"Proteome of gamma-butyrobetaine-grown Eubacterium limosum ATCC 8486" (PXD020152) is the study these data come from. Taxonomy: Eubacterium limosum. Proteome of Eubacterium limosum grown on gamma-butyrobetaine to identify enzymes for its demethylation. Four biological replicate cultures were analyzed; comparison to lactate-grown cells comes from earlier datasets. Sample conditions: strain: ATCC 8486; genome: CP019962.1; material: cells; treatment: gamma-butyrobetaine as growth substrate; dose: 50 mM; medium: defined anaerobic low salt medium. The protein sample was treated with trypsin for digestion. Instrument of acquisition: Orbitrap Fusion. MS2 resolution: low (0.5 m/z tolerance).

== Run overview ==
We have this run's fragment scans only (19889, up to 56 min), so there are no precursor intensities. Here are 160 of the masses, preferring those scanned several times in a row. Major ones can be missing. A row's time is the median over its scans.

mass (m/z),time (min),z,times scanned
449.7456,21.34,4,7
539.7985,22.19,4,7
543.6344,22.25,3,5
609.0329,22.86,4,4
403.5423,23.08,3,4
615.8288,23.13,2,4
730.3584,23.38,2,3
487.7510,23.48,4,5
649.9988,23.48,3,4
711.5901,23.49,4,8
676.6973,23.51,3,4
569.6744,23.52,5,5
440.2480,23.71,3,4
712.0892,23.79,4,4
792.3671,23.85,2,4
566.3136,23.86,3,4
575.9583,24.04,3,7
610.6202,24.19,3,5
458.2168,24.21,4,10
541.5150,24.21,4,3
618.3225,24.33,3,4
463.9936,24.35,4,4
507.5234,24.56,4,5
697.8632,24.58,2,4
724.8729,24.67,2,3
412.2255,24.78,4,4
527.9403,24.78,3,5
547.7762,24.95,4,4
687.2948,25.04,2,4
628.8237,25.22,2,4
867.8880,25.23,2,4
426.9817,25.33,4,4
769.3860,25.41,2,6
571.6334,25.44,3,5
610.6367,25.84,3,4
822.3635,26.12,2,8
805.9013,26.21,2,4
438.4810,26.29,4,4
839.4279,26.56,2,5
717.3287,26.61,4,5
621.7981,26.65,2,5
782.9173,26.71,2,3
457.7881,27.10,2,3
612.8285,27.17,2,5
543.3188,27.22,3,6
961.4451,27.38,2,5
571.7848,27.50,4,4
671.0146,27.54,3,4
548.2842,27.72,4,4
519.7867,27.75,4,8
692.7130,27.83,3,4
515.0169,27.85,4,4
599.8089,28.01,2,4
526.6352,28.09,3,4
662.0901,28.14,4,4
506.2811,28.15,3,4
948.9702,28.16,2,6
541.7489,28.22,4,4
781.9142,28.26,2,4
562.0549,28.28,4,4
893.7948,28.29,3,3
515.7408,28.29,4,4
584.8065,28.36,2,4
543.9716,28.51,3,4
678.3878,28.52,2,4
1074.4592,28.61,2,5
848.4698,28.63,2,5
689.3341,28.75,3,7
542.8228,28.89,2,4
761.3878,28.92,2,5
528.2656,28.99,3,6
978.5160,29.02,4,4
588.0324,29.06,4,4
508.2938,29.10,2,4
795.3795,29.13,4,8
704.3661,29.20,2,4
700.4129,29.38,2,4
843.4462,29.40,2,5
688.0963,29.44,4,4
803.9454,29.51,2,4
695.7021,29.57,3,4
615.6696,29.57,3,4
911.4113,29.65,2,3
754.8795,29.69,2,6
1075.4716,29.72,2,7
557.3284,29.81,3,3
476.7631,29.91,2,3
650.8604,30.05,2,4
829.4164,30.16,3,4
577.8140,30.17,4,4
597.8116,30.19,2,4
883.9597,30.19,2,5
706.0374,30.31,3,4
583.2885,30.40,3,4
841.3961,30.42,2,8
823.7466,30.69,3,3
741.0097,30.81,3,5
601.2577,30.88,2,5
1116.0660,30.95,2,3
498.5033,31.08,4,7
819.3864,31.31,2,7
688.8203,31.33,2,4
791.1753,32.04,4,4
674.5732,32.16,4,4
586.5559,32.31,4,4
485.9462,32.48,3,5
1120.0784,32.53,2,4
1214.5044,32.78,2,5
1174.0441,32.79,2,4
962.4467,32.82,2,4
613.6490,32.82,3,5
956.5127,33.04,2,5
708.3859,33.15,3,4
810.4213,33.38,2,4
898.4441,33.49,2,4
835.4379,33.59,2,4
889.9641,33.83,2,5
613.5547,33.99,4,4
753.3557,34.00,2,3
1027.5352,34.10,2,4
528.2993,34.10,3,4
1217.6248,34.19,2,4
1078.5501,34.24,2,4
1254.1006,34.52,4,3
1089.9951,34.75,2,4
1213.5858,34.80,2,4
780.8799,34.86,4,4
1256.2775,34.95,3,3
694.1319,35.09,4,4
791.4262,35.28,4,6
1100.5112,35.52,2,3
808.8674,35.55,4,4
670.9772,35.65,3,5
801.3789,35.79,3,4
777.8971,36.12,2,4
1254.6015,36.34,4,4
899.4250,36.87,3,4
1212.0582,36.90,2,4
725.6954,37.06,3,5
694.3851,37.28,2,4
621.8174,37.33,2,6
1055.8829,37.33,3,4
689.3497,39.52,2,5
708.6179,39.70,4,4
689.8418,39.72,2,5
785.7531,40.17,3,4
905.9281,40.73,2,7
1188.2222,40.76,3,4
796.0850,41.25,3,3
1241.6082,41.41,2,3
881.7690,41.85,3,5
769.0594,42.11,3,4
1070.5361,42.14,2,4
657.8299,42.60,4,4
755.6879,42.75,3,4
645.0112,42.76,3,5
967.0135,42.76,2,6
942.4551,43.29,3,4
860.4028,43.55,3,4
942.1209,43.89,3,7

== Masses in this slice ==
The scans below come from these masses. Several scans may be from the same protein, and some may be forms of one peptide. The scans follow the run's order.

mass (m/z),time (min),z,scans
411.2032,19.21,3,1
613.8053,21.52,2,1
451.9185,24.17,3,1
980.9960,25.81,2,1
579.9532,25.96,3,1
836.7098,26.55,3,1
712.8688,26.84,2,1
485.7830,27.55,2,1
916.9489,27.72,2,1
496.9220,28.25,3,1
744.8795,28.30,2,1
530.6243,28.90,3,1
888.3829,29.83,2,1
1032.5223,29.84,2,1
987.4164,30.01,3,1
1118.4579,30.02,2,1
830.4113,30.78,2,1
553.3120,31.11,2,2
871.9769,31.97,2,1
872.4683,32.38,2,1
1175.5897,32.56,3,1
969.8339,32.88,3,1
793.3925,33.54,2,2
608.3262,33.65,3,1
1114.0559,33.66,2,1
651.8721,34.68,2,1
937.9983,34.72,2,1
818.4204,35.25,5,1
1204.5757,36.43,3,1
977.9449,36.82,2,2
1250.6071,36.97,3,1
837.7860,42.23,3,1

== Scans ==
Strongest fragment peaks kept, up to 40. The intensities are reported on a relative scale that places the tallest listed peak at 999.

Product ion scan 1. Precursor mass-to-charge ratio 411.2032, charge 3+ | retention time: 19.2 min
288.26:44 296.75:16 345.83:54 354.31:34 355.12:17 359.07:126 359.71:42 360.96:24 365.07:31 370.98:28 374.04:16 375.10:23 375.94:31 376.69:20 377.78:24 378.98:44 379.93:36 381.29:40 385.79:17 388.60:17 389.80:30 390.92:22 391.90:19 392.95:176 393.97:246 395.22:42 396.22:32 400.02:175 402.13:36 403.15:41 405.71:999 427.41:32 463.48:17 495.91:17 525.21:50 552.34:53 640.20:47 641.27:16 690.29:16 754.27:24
Ions assigned: b6²⁺ (354.31), y6²⁺ (377.78), y3 (393.97), y4 (525.21), y9²⁺ (552.34), y5 (640.20), y5 M+1 (641.27), y6 (754.27)
Suggested sequence: KLHVNDMSC(+57.02)K - 99%

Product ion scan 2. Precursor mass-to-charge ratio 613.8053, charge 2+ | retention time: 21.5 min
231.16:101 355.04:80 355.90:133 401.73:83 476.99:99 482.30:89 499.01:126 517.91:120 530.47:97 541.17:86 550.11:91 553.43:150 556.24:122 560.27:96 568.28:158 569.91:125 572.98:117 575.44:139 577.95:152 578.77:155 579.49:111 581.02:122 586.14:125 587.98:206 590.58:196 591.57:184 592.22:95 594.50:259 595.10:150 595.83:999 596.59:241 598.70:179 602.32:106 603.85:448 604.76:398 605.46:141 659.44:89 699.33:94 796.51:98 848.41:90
Ions assigned: b2 (231.16), y8²⁺ (499.01), y4 (530.47), b5 (568.28), y5 (659.44), y6 (796.51)
Suggested sequence: TEAEHEEILR - 99%

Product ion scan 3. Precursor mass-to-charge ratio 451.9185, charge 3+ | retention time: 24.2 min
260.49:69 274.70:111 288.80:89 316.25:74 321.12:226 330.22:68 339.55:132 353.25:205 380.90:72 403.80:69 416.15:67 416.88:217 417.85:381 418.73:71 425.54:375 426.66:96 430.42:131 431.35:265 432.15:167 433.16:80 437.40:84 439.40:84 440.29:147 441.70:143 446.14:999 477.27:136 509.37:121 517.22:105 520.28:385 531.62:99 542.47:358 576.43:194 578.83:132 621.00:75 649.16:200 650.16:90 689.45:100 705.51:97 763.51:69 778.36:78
Ions assigned: b5²⁺ (288.80), y6-H2O²⁺ (316.25), y3 (321.12), b6²⁺ (353.25), y7-H2O²⁺ (380.90), b7²⁺ (417.85), y8²⁺ (439.40), p-H2O³⁺ (446.14), b4 (477.27), b9²⁺ (517.22), y5 (520.28), b5 (576.43), y11²⁺ (621.00), y6 (649.16), y6 M+1 (650.16), b6 (705.51), y7 (778.36)
Suggested sequence: IIHLVEEAQSSK - 99%

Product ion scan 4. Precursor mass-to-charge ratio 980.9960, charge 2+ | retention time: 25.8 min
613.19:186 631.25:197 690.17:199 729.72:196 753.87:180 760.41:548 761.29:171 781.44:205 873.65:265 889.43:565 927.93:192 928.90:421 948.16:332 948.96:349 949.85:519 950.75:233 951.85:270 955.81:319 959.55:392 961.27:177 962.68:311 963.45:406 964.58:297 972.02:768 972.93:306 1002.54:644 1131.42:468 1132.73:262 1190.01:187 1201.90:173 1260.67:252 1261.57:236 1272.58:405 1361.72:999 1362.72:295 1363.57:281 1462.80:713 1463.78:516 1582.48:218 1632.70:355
Ions assigned: y5 (631.25), y6 (760.41), y6 M+1 (761.29), y7 (889.43), b9 (959.55), p-H2O²⁺ (972.02), y8 (1002.54), y9 (1131.42), y10 (1260.67), y10 M+1 (1261.57), y11 (1361.72), y11 M+1 (1362.72), y12 (1462.80), y12 M+1 (1463.78), y14 (1632.70)
Suggested sequence: KAEGLTTEELEEQQSLR - 99%

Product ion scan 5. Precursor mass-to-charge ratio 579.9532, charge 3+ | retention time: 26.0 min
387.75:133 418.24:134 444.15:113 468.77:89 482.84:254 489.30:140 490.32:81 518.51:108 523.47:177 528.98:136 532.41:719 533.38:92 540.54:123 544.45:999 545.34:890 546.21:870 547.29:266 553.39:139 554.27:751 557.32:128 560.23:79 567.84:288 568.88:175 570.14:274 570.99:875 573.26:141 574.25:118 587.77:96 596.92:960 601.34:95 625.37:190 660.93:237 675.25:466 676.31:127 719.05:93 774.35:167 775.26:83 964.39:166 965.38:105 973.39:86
Ions assigned: y7²⁺ (387.75), y3 (418.24), y8²⁺ (444.15), b9²⁺ (482.84), y4 (489.30), b10-H2O²⁺ (523.47), b10²⁺ (532.41), y10²⁺ (544.45), y11²⁺ or b11-H2O²⁺ (587.77), b11²⁺ (596.92), b12²⁺ (625.37), b13²⁺ (660.93), y6 (675.25), y6 M+1 (676.31), y7 (774.35), y7 M+1 (775.26), b9 (964.39), b9 M+1 (965.38)
Suggested sequence: SEHPLSEAIVEGANER - 99%

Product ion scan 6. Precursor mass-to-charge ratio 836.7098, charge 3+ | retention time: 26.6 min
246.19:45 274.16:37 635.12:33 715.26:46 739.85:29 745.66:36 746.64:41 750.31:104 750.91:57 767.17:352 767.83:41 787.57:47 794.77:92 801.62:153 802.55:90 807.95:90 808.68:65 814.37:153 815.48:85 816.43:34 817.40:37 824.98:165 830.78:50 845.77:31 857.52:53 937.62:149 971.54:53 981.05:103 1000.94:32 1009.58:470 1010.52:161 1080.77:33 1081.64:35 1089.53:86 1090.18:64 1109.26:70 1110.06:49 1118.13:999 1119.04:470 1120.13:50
Ions assigned: b2 (274.16), y14²⁺ (750.31), a7 (767.17), y15²⁺ (807.95), p-H2O³⁺ (830.78), y16²⁺ (857.52), y17²⁺ (937.62), y18²⁺ (981.05), y19²⁺ (1009.58), y20²⁺ (1089.53), y21²⁺ (1118.13)
Suggested sequence: C(+57.02)IGC(+57.02)GSC(+57.02)VDAC(+57.02)QSHATGVLTLNK - 90%

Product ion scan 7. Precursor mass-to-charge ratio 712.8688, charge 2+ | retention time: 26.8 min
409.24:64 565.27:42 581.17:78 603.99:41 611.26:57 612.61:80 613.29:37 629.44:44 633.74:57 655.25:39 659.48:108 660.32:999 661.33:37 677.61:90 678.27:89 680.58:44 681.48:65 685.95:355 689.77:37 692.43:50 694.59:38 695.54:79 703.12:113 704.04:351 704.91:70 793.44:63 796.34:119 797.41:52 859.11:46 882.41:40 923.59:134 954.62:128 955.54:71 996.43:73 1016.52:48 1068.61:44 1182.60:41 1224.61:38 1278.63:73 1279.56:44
Ions assigned: y3 (409.24), y5 (581.17), b6-H2O (611.26), b6 (629.44), p-H2O²⁺ (704.04), y7 (796.34), y7 M+1 (797.41), y9 (996.43), b10 (1016.52), y11 (1224.61), b12 (1278.63), b12 M+1 (1279.56)
Suggested sequence: TVVESLSQN(+0.98)GYVK - 95%

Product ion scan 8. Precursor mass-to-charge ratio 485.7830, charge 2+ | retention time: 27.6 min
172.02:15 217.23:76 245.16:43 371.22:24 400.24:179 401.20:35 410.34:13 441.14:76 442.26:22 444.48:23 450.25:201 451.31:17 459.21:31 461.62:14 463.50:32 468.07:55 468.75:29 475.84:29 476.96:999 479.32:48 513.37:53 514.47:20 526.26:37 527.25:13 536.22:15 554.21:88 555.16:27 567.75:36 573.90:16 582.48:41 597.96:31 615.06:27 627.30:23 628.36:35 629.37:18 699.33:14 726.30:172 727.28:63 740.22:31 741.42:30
Ions assigned: y7²⁺ (371.22), y4 (400.24), y4 M+1 (401.20), b4-NH3 (441.14), b4-NH3 M+1 (442.26), p-H2O²⁺ (476.96), y5 (513.37), y5 M+1 (514.47), b5-NH3 (554.21), b5-NH3 M+1 (555.16), y6 (628.36), y6 M+1 (629.37)
Suggested sequence: QTLDIPGVK - 98%

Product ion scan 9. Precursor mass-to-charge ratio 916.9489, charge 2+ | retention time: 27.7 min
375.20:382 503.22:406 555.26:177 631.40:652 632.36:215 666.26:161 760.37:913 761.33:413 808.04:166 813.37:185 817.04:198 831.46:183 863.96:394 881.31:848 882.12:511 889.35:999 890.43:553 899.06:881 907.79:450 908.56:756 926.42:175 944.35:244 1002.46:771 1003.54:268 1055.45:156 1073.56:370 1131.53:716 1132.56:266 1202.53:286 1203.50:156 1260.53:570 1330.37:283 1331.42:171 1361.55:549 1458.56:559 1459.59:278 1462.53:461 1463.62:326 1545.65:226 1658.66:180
Against scan 4, the neutral mass is about 128.09 Da lighter. Shared peaks include that scan's y5, y6, y7, y8, y9, y10, y11 and y12. Shifted by that mass: that scan's b9 to 831.46 (b8 here).
Ions assigned: y3 (375.20), y4 (503.22), b6-H2O (555.26), y5 (631.40), y5 M+1 (632.36), y6 (760.37), y6 M+1 (761.33), y14-H2O²⁺ (808.04), b8-H2O (813.37), y14²⁺ (817.04), b8 (831.46), y15²⁺ (881.31), y7 (889.35), y7 M+1 (890.43), p-H2O²⁺ (907.79), b9-H2O (926.42), b9 (944.35), y8 (1002.46), y8 M+1 (1003.54), b10-H2O (1055.45), b10 (1073.56), y9 (1131.53), y9 M+1 (1132.56), b11 (1202.53), b11 M+1 (1203.50), y10 (1260.53), y11 (1361.55), b13 (1458.56), b13 M+1 (1459.59), y12 (1462.53), y12 M+1 (1463.62), b14 (1545.65), b15 (1658.66)
Suggested sequence: AEGLTTEELEEQQSLR - 99%

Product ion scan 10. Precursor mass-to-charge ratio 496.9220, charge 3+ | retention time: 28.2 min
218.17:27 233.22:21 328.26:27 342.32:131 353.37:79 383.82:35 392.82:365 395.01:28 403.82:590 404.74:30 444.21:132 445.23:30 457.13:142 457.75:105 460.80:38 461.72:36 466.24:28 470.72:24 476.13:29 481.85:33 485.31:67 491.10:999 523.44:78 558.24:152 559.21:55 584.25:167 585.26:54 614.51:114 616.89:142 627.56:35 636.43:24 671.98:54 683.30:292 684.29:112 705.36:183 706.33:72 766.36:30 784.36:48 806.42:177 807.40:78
Ions assigned: y2 (218.17), b6²⁺ (342.32), y6²⁺ (353.37), b7²⁺ (392.82), y7²⁺ (403.82), y4 (444.21), y4 M+1 (445.23), b8-H2O²⁺ (457.13), b8²⁺ (466.24), y9²⁺ (481.85), p-H2O³⁺ (491.10), b9²⁺ (523.44), y5 (558.24), y5 M+1 (559.21), b5 (584.25), b5 M+1 (585.26), b11²⁺ (636.43), b12²⁺ (671.98), b6 (683.30), b6 M+1 (684.29), y6 (705.36), y6 M+1 (706.33), b7-H2O (766.36), b7 (784.36), y7 (806.42), y7 M+1 (807.40)
Suggested sequence: HIFEGVTFNPEAK - 99%

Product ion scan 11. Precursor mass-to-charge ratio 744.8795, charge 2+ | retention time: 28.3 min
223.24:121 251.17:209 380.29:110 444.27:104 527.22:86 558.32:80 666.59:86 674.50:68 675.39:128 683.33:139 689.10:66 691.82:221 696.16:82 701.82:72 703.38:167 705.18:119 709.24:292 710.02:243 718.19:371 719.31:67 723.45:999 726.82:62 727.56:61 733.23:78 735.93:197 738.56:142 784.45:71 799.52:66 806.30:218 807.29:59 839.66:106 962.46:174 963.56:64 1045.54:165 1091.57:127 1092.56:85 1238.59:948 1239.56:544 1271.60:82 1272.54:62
Same neutral mass as scan 10, at another charge and at about the same time. The peaks in common include scan 10's b6, b7, y4, y5 and y7.
Ions assigned: a2 (223.24), b2 (251.17), b3-H2O (380.29), y4 (444.27), b4 (527.22), y5 (558.32), b6 (683.33), p-H2O²⁺ (735.93), b7 (784.45), y7 (806.30), y7 M+1 (807.29), y9 (962.46), y9 M+1 (963.56), b9 (1045.54), y10 (1091.57), y10 M+1 (1092.56), y11 (1238.59), y11 M+1 (1239.56), b11 (1271.60), b11 M+1 (1272.54)
Suggested sequence: HIFEGVTFNPEAK - 99%

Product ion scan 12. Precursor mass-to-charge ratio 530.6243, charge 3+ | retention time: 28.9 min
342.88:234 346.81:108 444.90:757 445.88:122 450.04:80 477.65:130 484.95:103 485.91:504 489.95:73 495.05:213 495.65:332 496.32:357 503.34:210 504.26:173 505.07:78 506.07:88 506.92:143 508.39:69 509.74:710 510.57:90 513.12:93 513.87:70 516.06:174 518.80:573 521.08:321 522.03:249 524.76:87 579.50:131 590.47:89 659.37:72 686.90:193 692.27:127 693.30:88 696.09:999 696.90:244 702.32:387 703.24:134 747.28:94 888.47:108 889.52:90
Ions assigned: y6²⁺ (346.81), y8²⁺ (444.90), b8²⁺ (450.04), y9²⁺ (495.65), p-H2O³⁺ (524.76), y5 or b10²⁺ (579.50), b12²⁺ (686.90), y6 (692.27), b6 (702.32), b6 M+1 (703.24), y8 (888.47)
Suggested sequence: DRDITTPVLM(+15.99)LTAK - 90%

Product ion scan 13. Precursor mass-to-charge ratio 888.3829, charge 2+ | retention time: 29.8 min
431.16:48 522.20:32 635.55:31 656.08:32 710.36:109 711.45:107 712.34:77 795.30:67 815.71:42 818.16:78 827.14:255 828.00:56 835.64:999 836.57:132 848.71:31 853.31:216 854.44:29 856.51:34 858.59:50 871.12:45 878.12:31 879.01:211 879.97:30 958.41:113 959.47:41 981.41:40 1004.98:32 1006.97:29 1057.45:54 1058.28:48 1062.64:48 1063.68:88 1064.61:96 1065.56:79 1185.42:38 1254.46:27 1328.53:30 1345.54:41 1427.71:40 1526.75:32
Ions assigned: b4 (431.16), y4 (522.20), y6 (795.30), y13²⁺ (853.31), p-H2O²⁺ (879.01), y7 (958.41), y7 M+1 (959.47), b8 (981.41), y8 (1057.45), y9 (1185.42), b10 (1254.46), y10-NH3 (1328.53), y10 (1345.54)
Suggested sequence: APFDC(+57.02)QVYC(+57.02)LTC(+57.02)NK - 99%

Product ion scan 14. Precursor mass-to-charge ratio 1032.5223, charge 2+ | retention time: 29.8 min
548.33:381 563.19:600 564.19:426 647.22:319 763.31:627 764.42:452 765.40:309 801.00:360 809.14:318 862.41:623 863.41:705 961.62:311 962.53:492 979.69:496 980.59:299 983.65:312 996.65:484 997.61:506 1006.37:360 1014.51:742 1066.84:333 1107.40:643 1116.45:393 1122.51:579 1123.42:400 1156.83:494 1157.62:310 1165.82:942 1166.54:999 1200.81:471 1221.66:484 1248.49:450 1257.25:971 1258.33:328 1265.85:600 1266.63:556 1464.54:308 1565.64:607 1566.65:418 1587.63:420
Ions assigned: y5 (548.33), y6 (647.22), y9 (962.53), y10 (1122.51), y10 M+1 (1123.42), y11 (1221.66), y14 (1464.54), y15 (1565.64), y15 M+1 (1566.65), b16 (1587.63)
Suggested sequence: TAVNITGDAVC(+57.02)TTIVASQDK - 90%

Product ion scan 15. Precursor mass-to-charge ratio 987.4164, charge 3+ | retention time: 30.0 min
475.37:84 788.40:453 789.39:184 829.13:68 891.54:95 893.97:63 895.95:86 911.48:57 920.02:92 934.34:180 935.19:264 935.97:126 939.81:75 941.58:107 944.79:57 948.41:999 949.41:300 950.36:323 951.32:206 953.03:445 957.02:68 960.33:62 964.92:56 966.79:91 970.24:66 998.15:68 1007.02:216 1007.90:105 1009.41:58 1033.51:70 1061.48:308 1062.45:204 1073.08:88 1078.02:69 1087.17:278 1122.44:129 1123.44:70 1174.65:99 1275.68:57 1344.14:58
Ions assigned: y7 (788.40), y7 M+1 (789.39), y15²⁺ (891.54), b15²⁺ (893.97), y16²⁺ (920.02), b16-H2O²⁺ (941.58), y8 (948.41), y8 M+1 (949.41), b16²⁺ (950.36), y17-H2O²⁺ (960.33), b17²⁺ (1007.02), y9 (1061.48), y9 M+1 (1062.45), b18-H2O²⁺ (1078.02), b18²⁺ (1087.17), b9 (1122.44), b9 M+1 (1123.44), y10 (1174.65), y11 (1275.68)
Suggested sequence: IDKDAC(+57.02)C(+57.02)C(+57.02)VGC(+57.02)GEC(+57.02)TLIC(+57.02)PTGAWTR - 90%

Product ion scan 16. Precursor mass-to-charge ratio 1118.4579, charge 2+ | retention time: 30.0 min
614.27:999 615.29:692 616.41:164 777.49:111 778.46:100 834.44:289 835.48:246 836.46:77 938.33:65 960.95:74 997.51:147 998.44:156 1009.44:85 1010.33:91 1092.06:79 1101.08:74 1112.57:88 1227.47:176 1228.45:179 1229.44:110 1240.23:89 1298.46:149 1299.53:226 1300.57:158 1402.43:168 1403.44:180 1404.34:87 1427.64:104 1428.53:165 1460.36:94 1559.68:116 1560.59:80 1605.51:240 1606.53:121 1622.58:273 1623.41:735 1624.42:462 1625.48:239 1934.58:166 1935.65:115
Ions assigned: y6 (614.27), y7 (777.49), y8 (834.44), b7 (938.33), y9 (997.51), b8 (1009.44), y10 (1112.57), y11 (1227.47), y12 (1298.46), b11 (1402.43), b11 M+1 (1403.44), y13 (1427.64), b13 (1622.58)
Suggested sequence: IC(+57.02)DC(+57.02)EMEADDYGYPTIGAR - 90%

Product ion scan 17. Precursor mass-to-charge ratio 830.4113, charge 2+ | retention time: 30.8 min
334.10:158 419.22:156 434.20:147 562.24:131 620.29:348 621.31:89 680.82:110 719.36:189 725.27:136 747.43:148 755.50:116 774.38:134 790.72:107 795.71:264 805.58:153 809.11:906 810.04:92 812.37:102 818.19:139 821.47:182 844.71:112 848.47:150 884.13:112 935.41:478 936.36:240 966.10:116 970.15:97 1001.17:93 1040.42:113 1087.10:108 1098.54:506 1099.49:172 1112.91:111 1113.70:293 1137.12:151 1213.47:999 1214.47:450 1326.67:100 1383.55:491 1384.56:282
Ions assigned: b3 (334.10), a4 (419.22), y4 (434.20), b5 (562.24), y6 (620.29), y6 M+1 (621.31), y7 (719.36), b6 (725.27), b7 (812.37), p-H2O²⁺ (821.47), y8 (848.47), y9 (935.41), y9 M+1 (936.36), b9 (1040.42), y10 (1098.54), y10 M+1 (1099.49), y11 (1213.47), y11 M+1 (1214.47), y12 (1326.67), y13 (1383.55), y13 M+1 (1384.56)
Suggested sequence: LYGIDYSEVSVEASK - 99%

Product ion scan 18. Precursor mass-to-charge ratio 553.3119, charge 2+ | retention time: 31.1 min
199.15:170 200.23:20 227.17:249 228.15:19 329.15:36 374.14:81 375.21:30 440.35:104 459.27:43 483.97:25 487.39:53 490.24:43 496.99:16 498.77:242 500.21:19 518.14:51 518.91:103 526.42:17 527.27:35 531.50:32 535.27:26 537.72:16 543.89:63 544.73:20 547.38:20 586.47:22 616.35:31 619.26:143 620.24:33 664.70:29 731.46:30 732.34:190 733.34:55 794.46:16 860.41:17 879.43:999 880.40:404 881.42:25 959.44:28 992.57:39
Ions assigned: a2 (199.15), b2 (227.17), b3 (374.14), y3 (375.21), y7²⁺ (440.35), a4 (459.27), b4 (487.39), y4 (490.24), b5 (616.35), y5 (619.26), y5 M+1 (620.24), b6 (731.46), y6 (732.34), y6 M+1 (733.34), b7 (860.41), y7 (879.43), y7 M+1 (880.40), b8 (959.44), y8 (992.57)
Suggested sequence: ILFIEDEVK - 99%

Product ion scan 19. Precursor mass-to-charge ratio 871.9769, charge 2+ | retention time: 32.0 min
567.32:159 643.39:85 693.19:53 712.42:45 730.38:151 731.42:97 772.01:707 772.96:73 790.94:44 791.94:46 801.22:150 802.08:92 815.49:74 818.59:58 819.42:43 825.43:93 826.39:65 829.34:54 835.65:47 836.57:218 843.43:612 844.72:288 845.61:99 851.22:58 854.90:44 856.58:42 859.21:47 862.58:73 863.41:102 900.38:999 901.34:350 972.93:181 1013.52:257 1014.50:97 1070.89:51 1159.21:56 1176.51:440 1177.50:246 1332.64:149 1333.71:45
Ions assigned: b6 (567.32), b7-H2O (712.42), b7 (730.38), y14²⁺ (772.01), b8-H2O (825.43), b8 (843.43), y8 (900.38), y8 M+1 (901.34), y9 (1013.52), y9 M+1 (1014.50), y10 (1176.51), y10 M+1 (1177.50), y12 (1332.64), y12 M+1 (1333.71)
Suggested sequence: LSPIGVYIPTENNVAR - 90%

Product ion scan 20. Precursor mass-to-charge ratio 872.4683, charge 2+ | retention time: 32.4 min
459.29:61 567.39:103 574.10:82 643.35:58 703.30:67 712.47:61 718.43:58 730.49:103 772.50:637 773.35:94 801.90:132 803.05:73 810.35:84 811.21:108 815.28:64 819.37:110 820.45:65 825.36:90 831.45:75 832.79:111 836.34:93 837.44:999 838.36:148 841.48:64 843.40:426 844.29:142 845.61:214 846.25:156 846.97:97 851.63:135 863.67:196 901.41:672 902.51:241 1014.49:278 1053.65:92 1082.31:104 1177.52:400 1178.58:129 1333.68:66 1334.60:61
Relative to scan 19, this peptide measures about 0.98 Da heavier. Shared peaks include that scan's b6, b7, b8 and y14²⁺.
Ions assigned: y4 (459.29), b6 (567.39), y5 (574.10), y6 (703.30), b7-H2O (712.47), b7 (730.49), y14²⁺ (772.50), b8-H2O (825.36), b8 (843.40), b8 M+1 (844.29), p-H2O²⁺ (863.67), y8 (901.41), y8 M+1 (902.51), y9 (1014.49), y10 (1177.52), y10 M+1 (1178.58), y12 (1333.68), y12 M+1 (1334.60)
Suggested sequence: LSPIGVYIPTEN(+0.98)NVAR - 85% / LSPIGVYIPTENN(+0.98)VAR - 15%

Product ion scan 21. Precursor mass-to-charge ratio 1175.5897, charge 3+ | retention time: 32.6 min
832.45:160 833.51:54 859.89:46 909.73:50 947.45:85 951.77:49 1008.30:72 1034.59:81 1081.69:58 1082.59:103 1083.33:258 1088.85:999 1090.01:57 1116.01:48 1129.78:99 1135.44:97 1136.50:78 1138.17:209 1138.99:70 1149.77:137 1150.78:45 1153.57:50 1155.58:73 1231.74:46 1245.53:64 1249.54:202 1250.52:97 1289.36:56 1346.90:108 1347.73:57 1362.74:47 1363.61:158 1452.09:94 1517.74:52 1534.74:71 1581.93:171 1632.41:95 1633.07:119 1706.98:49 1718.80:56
Ions assigned: y7 (832.45), y7 M+1 (833.51), y15²⁺ (859.89), y8 (947.45), y9 (1034.59), b20²⁺ (1081.69), y30³⁺ (1088.85), y10 (1135.44), y10 M+1 (1136.50), b21²⁺ (1138.17), b23²⁺ (1245.53), y11 (1249.54), y11 M+1 (1250.52), b24²⁺ (1289.36), b25²⁺ (1346.90), y12 (1362.74), y25²⁺ (1363.61), b27²⁺ (1452.09), b28²⁺ (1517.74), b29²⁺ (1581.93), y30²⁺ (1632.41), b16 (1706.98), y15 (1718.80)
Suggested sequence: FIPVNDLPSAHTDVTVVNNQINTSDPIMESQK isolated at M+1 - 90%

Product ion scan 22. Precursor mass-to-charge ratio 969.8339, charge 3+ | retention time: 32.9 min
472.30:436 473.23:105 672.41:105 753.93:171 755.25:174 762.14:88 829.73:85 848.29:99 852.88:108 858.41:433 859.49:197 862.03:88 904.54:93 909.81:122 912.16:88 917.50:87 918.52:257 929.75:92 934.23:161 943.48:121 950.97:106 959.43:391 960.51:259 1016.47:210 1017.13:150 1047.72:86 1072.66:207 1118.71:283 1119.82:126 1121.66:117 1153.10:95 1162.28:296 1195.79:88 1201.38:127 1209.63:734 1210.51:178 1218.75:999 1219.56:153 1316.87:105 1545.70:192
Ions assigned: y4 (472.30), y4 M+1 (473.23), y6 (672.41), b15²⁺ (753.93), b17-H2O²⁺ (852.88), y8 (858.41), y8 M+1 (859.49), b17²⁺ (862.03), b18²⁺ (918.52), y9 (959.43), y9 M+1 (960.51), b20-H2O²⁺ (1016.47), y10 (1072.66), b22²⁺ or b11 (1118.71), b23-H2O²⁺ (1153.10), b23²⁺ (1162.28), b24-H2O²⁺ (1209.63), b24²⁺ (1218.75), b26²⁺ (1316.87)
Suggested sequence: IPVDGEIISGHSSVDESLLTGESIPVEK - 90%

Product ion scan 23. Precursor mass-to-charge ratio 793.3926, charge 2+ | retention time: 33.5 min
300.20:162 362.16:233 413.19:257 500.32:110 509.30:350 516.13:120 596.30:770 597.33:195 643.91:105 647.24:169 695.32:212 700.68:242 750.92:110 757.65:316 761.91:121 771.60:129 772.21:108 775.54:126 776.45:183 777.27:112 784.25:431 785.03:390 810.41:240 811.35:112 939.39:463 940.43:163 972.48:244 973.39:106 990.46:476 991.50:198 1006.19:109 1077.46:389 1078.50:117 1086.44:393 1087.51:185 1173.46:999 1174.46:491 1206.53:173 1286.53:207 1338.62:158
Ions assigned: b3 (300.20), y3 (362.16), b4 (413.19), b5 (500.32), y4 (509.30), y5 (596.30), y5 M+1 (597.33), y11²⁺ (643.91), b6 (647.24), y6 (695.32), b7 (776.45), b7 M+1 (777.27), p-H2O²⁺ (784.25), y7 (810.41), y7 M+1 (811.35), y8 (939.39), y8 M+1 (940.43), b9-H2O (972.48), b9-H2O M+1 (973.39), b9 (990.46), b9 M+1 (991.50), b10 (1077.46), b10 M+1 (1078.50), y9 (1086.44), y9 M+1 (1087.51), y10 (1173.46), y10 M+1 (1174.46), b11-H2O (1206.53), y11 (1286.53), b12 (1338.62)
Suggested sequence: GEIISFEDVSFNTK - 99%

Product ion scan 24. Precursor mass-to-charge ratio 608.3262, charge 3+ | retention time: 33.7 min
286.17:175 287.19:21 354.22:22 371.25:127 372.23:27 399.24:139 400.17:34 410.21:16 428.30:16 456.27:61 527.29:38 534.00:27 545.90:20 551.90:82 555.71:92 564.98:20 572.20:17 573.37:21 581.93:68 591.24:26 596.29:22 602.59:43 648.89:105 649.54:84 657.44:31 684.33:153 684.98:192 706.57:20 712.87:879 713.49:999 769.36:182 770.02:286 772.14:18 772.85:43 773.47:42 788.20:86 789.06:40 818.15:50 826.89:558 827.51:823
Ions assigned: b3 (286.17), a4 (371.25), b4 (399.24), b4 M+1 (400.17), b5 (456.27), b6 (527.29), y9²⁺ (534.00), y15³⁺ (551.90), b11-H2O²⁺ (564.98), y11²⁺ (648.89), y12²⁺ (684.33), y13²⁺ (712.87), y14²⁺ (769.36), y7-NH3 (773.47), y15²⁺ (826.89)
Suggested sequence: GLDLGADDYLIKPFSAK - 90%

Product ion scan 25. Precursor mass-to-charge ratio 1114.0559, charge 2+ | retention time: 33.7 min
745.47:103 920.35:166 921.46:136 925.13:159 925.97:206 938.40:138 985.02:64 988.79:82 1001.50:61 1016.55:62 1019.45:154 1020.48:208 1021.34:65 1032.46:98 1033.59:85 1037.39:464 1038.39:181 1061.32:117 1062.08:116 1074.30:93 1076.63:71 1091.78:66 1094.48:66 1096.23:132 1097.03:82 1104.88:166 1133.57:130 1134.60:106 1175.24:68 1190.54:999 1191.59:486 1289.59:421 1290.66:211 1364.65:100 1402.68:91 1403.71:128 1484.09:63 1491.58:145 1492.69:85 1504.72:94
Ions assigned: y7 (745.47), b9-H2O (920.35), b9 (938.40), b10-H2O (1019.45), y10 (1032.46), b10 (1037.39), b10 M+1 (1038.39), b11 (1094.48), p-H2O²⁺ (1104.88), y11 (1133.57), y11 M+1 (1134.60), y12 (1190.54), y12 M+1 (1191.59), y13 (1289.59), y13 M+1 (1290.66), y14 (1402.68)
Suggested sequence: SGESYEATLVGTDATSDVALLK - 90%

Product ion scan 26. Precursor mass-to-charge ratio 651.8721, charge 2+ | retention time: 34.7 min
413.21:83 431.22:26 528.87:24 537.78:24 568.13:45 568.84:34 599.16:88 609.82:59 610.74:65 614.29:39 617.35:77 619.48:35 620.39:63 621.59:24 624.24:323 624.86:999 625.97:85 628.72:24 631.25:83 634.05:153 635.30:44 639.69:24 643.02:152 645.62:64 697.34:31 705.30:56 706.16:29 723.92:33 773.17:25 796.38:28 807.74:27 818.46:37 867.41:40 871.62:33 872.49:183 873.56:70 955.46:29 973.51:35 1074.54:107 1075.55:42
Ions assigned: b4-H2O (413.21), b4 (431.22), y10²⁺ (537.78), a6 (599.16), p-H2O²⁺ (643.02), y8 (872.49), y8 M+1 (873.56), y9-H2O (955.46), y9 (973.51), y10 (1074.54), y10 M+1 (1075.55)
Suggested sequence: DITTPVLMLTAK - 90%

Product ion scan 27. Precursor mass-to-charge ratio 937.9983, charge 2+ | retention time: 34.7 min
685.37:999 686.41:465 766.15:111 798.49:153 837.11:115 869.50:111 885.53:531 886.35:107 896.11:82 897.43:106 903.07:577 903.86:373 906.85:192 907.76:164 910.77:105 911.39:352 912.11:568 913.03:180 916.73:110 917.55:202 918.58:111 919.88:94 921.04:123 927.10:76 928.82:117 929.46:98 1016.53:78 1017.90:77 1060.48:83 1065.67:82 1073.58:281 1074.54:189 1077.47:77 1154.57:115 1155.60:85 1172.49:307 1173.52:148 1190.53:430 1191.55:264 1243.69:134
Ions assigned: y6 (685.37), y6 M+1 (686.41), y7 (798.49), y8 (869.50), y9 (1016.53), y10 (1073.58), y10 M+1 (1074.54), b12 (1077.47), b13 (1190.53), b13 M+1 (1191.55), y12 (1243.69)
Suggested sequence: STGTGVEGLGFAIPINDVK - 90%

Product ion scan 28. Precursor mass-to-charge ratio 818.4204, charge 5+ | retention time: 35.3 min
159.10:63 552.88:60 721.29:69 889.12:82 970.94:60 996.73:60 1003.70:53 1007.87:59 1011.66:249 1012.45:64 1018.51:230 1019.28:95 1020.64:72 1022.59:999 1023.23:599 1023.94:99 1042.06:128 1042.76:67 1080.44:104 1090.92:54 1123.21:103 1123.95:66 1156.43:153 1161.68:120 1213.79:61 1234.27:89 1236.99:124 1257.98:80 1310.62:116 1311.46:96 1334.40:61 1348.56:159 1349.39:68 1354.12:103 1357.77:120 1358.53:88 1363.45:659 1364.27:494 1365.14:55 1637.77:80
Ions assigned: none made
Suggested sequence: no confident match

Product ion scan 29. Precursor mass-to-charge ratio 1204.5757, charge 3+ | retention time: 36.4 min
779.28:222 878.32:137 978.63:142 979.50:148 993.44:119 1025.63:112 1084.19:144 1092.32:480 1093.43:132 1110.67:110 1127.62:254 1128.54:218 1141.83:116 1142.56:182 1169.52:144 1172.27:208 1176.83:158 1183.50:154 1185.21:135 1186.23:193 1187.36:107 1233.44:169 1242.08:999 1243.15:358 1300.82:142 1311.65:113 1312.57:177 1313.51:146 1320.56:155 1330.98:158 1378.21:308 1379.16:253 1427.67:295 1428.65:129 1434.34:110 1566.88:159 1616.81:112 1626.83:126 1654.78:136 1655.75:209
Ions assigned: y7 (779.28), y8 or y16²⁺ (878.32), y18²⁺ (978.63), y9 (993.44), y20²⁺ (1092.32), b11 (1127.62), b11 M+1 (1128.54), y21²⁺ (1141.83), b23²⁺ (1185.21), y23²⁺ (1242.08), y12 (1312.57), y12 M+1 (1313.51), y25²⁺ (1320.56), b14 (1427.67), b14 M+1 (1428.65), y27²⁺ (1434.34), y15 or a16 (1626.83), b16 (1654.78)
Suggested sequence: VEDTLNAIDGVSNVQVSLEDAQATM(+15.99)DVTDTVTDK isolated at M+2 - 90%

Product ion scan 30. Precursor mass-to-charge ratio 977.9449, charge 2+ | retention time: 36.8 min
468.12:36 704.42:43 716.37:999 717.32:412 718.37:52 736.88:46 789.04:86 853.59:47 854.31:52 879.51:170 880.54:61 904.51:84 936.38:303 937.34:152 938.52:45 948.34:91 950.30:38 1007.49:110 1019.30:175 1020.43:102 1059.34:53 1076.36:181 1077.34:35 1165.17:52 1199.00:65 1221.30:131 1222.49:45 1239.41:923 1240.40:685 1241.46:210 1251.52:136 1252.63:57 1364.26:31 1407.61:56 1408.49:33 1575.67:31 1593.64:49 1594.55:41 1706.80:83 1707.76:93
Ions assigned: b6 (704.42), y7 (716.37), y7 M+1 (717.32), y8 (879.51), y8 M+1 (880.54), y9 (936.38), y9 M+1 (937.34), b8 (948.34), y10 (1007.49), b9 (1019.30), b9 M+1 (1020.43), b10-NH3 (1059.34), b10 (1076.36), b10 M+1 (1077.34), b11 (1239.41), b11 M+1 (1240.40), y12 (1251.52), y12 M+1 (1252.63), b13 (1407.61), b13 M+1 (1408.49), b15-H2O (1575.67), b15 (1593.64), b15 M+1 (1594.55), b16 (1706.80), b16 M+1 (1707.76)
Suggested sequence: MLC(+57.02)DALDEAGYPASVITE - 99%

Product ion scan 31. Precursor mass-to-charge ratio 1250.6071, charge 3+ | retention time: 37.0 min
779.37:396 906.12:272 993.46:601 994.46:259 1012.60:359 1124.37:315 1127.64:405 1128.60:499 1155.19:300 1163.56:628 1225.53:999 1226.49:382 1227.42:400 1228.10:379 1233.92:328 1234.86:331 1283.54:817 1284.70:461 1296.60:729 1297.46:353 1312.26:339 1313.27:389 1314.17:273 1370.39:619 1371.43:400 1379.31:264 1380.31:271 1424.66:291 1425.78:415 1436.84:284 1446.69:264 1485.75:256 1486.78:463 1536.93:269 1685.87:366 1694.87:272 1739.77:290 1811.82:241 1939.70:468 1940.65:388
Ions assigned: y7 (779.37), b17²⁺ (906.12), y9 (993.46), y9 M+1 (994.46), b9 (1012.60), y10 (1124.37), b10 (1127.64), b22²⁺ (1163.56), y11 (1225.53), y11 M+1 (1226.49), b23²⁺ (1227.42), y23²⁺ (1233.92), y24²⁺ or b12 (1283.54), y12 (1296.60), y12 M+1 (1297.46), y25²⁺ (1312.26), b26²⁺ (1379.31), y13 (1424.66), b27²⁺ (1436.84), b29²⁺ (1536.93), y16 (1739.77), y18 (1939.70), y18 M+1 (1940.65)
Suggested sequence: RVEDTLNAIDGVSNVQVSLEDAQATMDVTDTVTDK - 90%

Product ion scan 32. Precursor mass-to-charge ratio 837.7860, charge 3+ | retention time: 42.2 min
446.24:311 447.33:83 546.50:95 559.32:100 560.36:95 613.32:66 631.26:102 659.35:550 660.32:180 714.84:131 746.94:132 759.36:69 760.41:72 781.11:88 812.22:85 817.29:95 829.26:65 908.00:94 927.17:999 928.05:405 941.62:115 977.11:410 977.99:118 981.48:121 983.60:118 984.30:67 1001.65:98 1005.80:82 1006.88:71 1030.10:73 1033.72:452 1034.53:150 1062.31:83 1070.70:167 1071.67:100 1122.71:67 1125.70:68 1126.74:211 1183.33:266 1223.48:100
Ions assigned: y3 (446.24), y3 M+1 (447.33), y4 (559.32), y5-NH3 (613.32), b6 (659.35), b6 M+1 (660.32), b14-H2O²⁺ (746.94), y6 (759.36), y16²⁺ (927.17), b17²⁺ (941.62), b18²⁺ (977.11), b9-H2O (981.48), y17²⁺ or y8-H2O (983.60), y8 (1001.65), b19²⁺ (1033.72), b20²⁺ (1126.74), b21²⁺ (1183.33)
Suggested sequence: AVVEFIPENPIETAELEALWIK - 90%

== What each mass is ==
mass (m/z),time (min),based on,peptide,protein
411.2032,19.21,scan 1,KLHVNDMSC(+57.02)K,Copper-exporting P-type ATPase (A0ABT5UM52)
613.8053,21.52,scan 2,TEAEHEEILR,mutS2
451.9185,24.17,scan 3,IIHLVEEAQSSK,Copper-exporting P-type ATPase (A0ABT5UM52)
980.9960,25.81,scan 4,KAEGLTTEELEEQQSLR,UPF0291 protein PTZ04_11980 (A0ABT5UPU0)
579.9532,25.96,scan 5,SEHPLSEAIVEGANER,Copper-exporting P-type ATPase (A0ABT5UM52)
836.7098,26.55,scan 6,C(+57.02)IGC(+57.02)GSC(+57.02)VDAC(+57.02)QSHATGVLTLNK,asrC
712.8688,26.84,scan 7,TVVESLSQN(+0.98)GYVK,Serine protease HtrA (A0AAC9QWW7)
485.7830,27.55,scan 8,QTLDIPGVK,asrC
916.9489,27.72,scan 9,AEGLTTEELEEQQSLR,UPF0291 protein PTZ04_11980 (A0ABT5UPU0)
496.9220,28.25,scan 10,HIFEGVTFNPEAK,asrC
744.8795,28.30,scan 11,HIFEGVTFNPEAK,asrC
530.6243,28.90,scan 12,DRDITTPVLM(+15.99)LTAK,Stage 0 sporulation protein A homolog (A0A0U2MG66)
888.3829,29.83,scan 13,APFDC(+57.02)QVYC(+57.02)LTC(+57.02)NK,Desulfoferrodoxin (A0AAC9QX76)
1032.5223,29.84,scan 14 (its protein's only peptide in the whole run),TAVNITGDAVC(+57.02)TTIVASQDK,Dicarboxylate/amino acid:cation symporter (A0AAC9QTD5) (rests on one peptide)
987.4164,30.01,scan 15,IDKDAC(+57.02)C(+57.02)C(+57.02)VGC(+57.02)GEC(+57.02)TLIC(+57.02)PTGAWTR,asrC
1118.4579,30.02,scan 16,IC(+57.02)DC(+57.02)EMEADDYGYPTIGAR,asrC
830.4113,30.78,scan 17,LYGIDYSEVSVEASK,UPF0291 protein PTZ04_11980 (A0ABT5UPU0)
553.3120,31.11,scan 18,ILFIEDEVK,Stage 0 sporulation protein A homolog (A0A0U2MG66)
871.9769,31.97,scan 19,LSPIGVYIPTENNVAR,Desulfoferrodoxin (A0AAC9QX76)
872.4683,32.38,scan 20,LSPIGVYIPTEN(+0.98)NVAR (site uncertain),Desulfoferrodoxin (A0AAC9QX76)
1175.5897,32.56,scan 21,FIPVNDLPSAHTDVTVVNNQINTSDPIMESQK isolated at M+1,Copper-exporting P-type ATPase (A0ABT5UM52)
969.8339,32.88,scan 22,IPVDGEIISGHSSVDESLLTGESIPVEK,Copper-exporting P-type ATPase (A0ABT5UM52)
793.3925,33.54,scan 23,GEIISFEDVSFNTK,Stage 0 sporulation protein A homolog (A0A0U2MG66)
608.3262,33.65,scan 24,GLDLGADDYLIKPFSAK,Stage 0 sporulation protein A homolog (A0A0U2MG66)
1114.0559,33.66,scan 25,SGESYEATLVGTDATSDVALLK,Serine protease HtrA (A0AAC9QWW7)
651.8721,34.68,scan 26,DITTPVLMLTAK,Stage 0 sporulation protein A homolog (A0A0U2MG66)
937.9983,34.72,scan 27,STGTGVEGLGFAIPINDVK,Serine protease HtrA (A0AAC9QWW7)
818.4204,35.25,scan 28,unassigned,-
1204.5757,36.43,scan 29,VEDTLNAIDGVSNVQVSLEDAQATM(+15.99)DVTDTVTDK isolated at M+2,Copper-exporting P-type ATPase (A0ABT5UM52)
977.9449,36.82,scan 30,MLC(+57.02)DALDEAGYPASVITE,Copper-exporting P-type ATPase (A0ABT5UM52)
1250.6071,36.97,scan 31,RVEDTLNAIDGVSNVQVSLEDAQATMDVTDTVTDK,Copper-exporting P-type ATPase (A0ABT5UM52)
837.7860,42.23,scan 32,AVVEFIPENPIETAELEALWIK,Desulfoferrodoxin (A0AAC9QX76)

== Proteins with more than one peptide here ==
- Scans 1, 3, 5, 21, 22, 29, 30 and 31: 8 peptides of Copper-exporting P-type ATPase (PTZ04_07000, A0ABT5UM52). These scans cover residues 280-307, 340-351, 483-498, 759-790, 798-807 and 812-864 of its 864 residues.
- Scans 4, 9 and 17: 3 peptides of UPF0291 protein PTZ04_11980 (PTZ04_11980, A0ABT5UPU0). These scans cover residues 18-34 and 160-174 of its 297 residues.
- Scans 6, 8, 10, 11, 15 and 16: 5 peptides of Sulfite reductase subunit C (asrC, A0AAC9QX12). These scans cover residues 61-69, 91-109, 179-201, 205-229 and 302-314 of its 347 residues.
- Scans 7, 25 and 27: 3 peptides of Serine protease HtrA (B2M23_17165, A0AAC9QWW7). These scans cover residues 171-192 and 281-312 of its 415 residues.
- Scans 12, 18, 23, 24 and 26: 5 peptides of Stage 0 sporulation protein A homolog (B2M23_15580, A0A0U2MG66). These scans cover residues 3-11, 68-81, 90-106 and 125-138 of its 222 residues.
- Scans 13, 19, 20 and 32: 3 peptides of Desulfoferrodoxin (B2M23_17185, A0AAC9QX76). These scans cover residues 8-29, 40-55 and 74-87 of its 109 residues.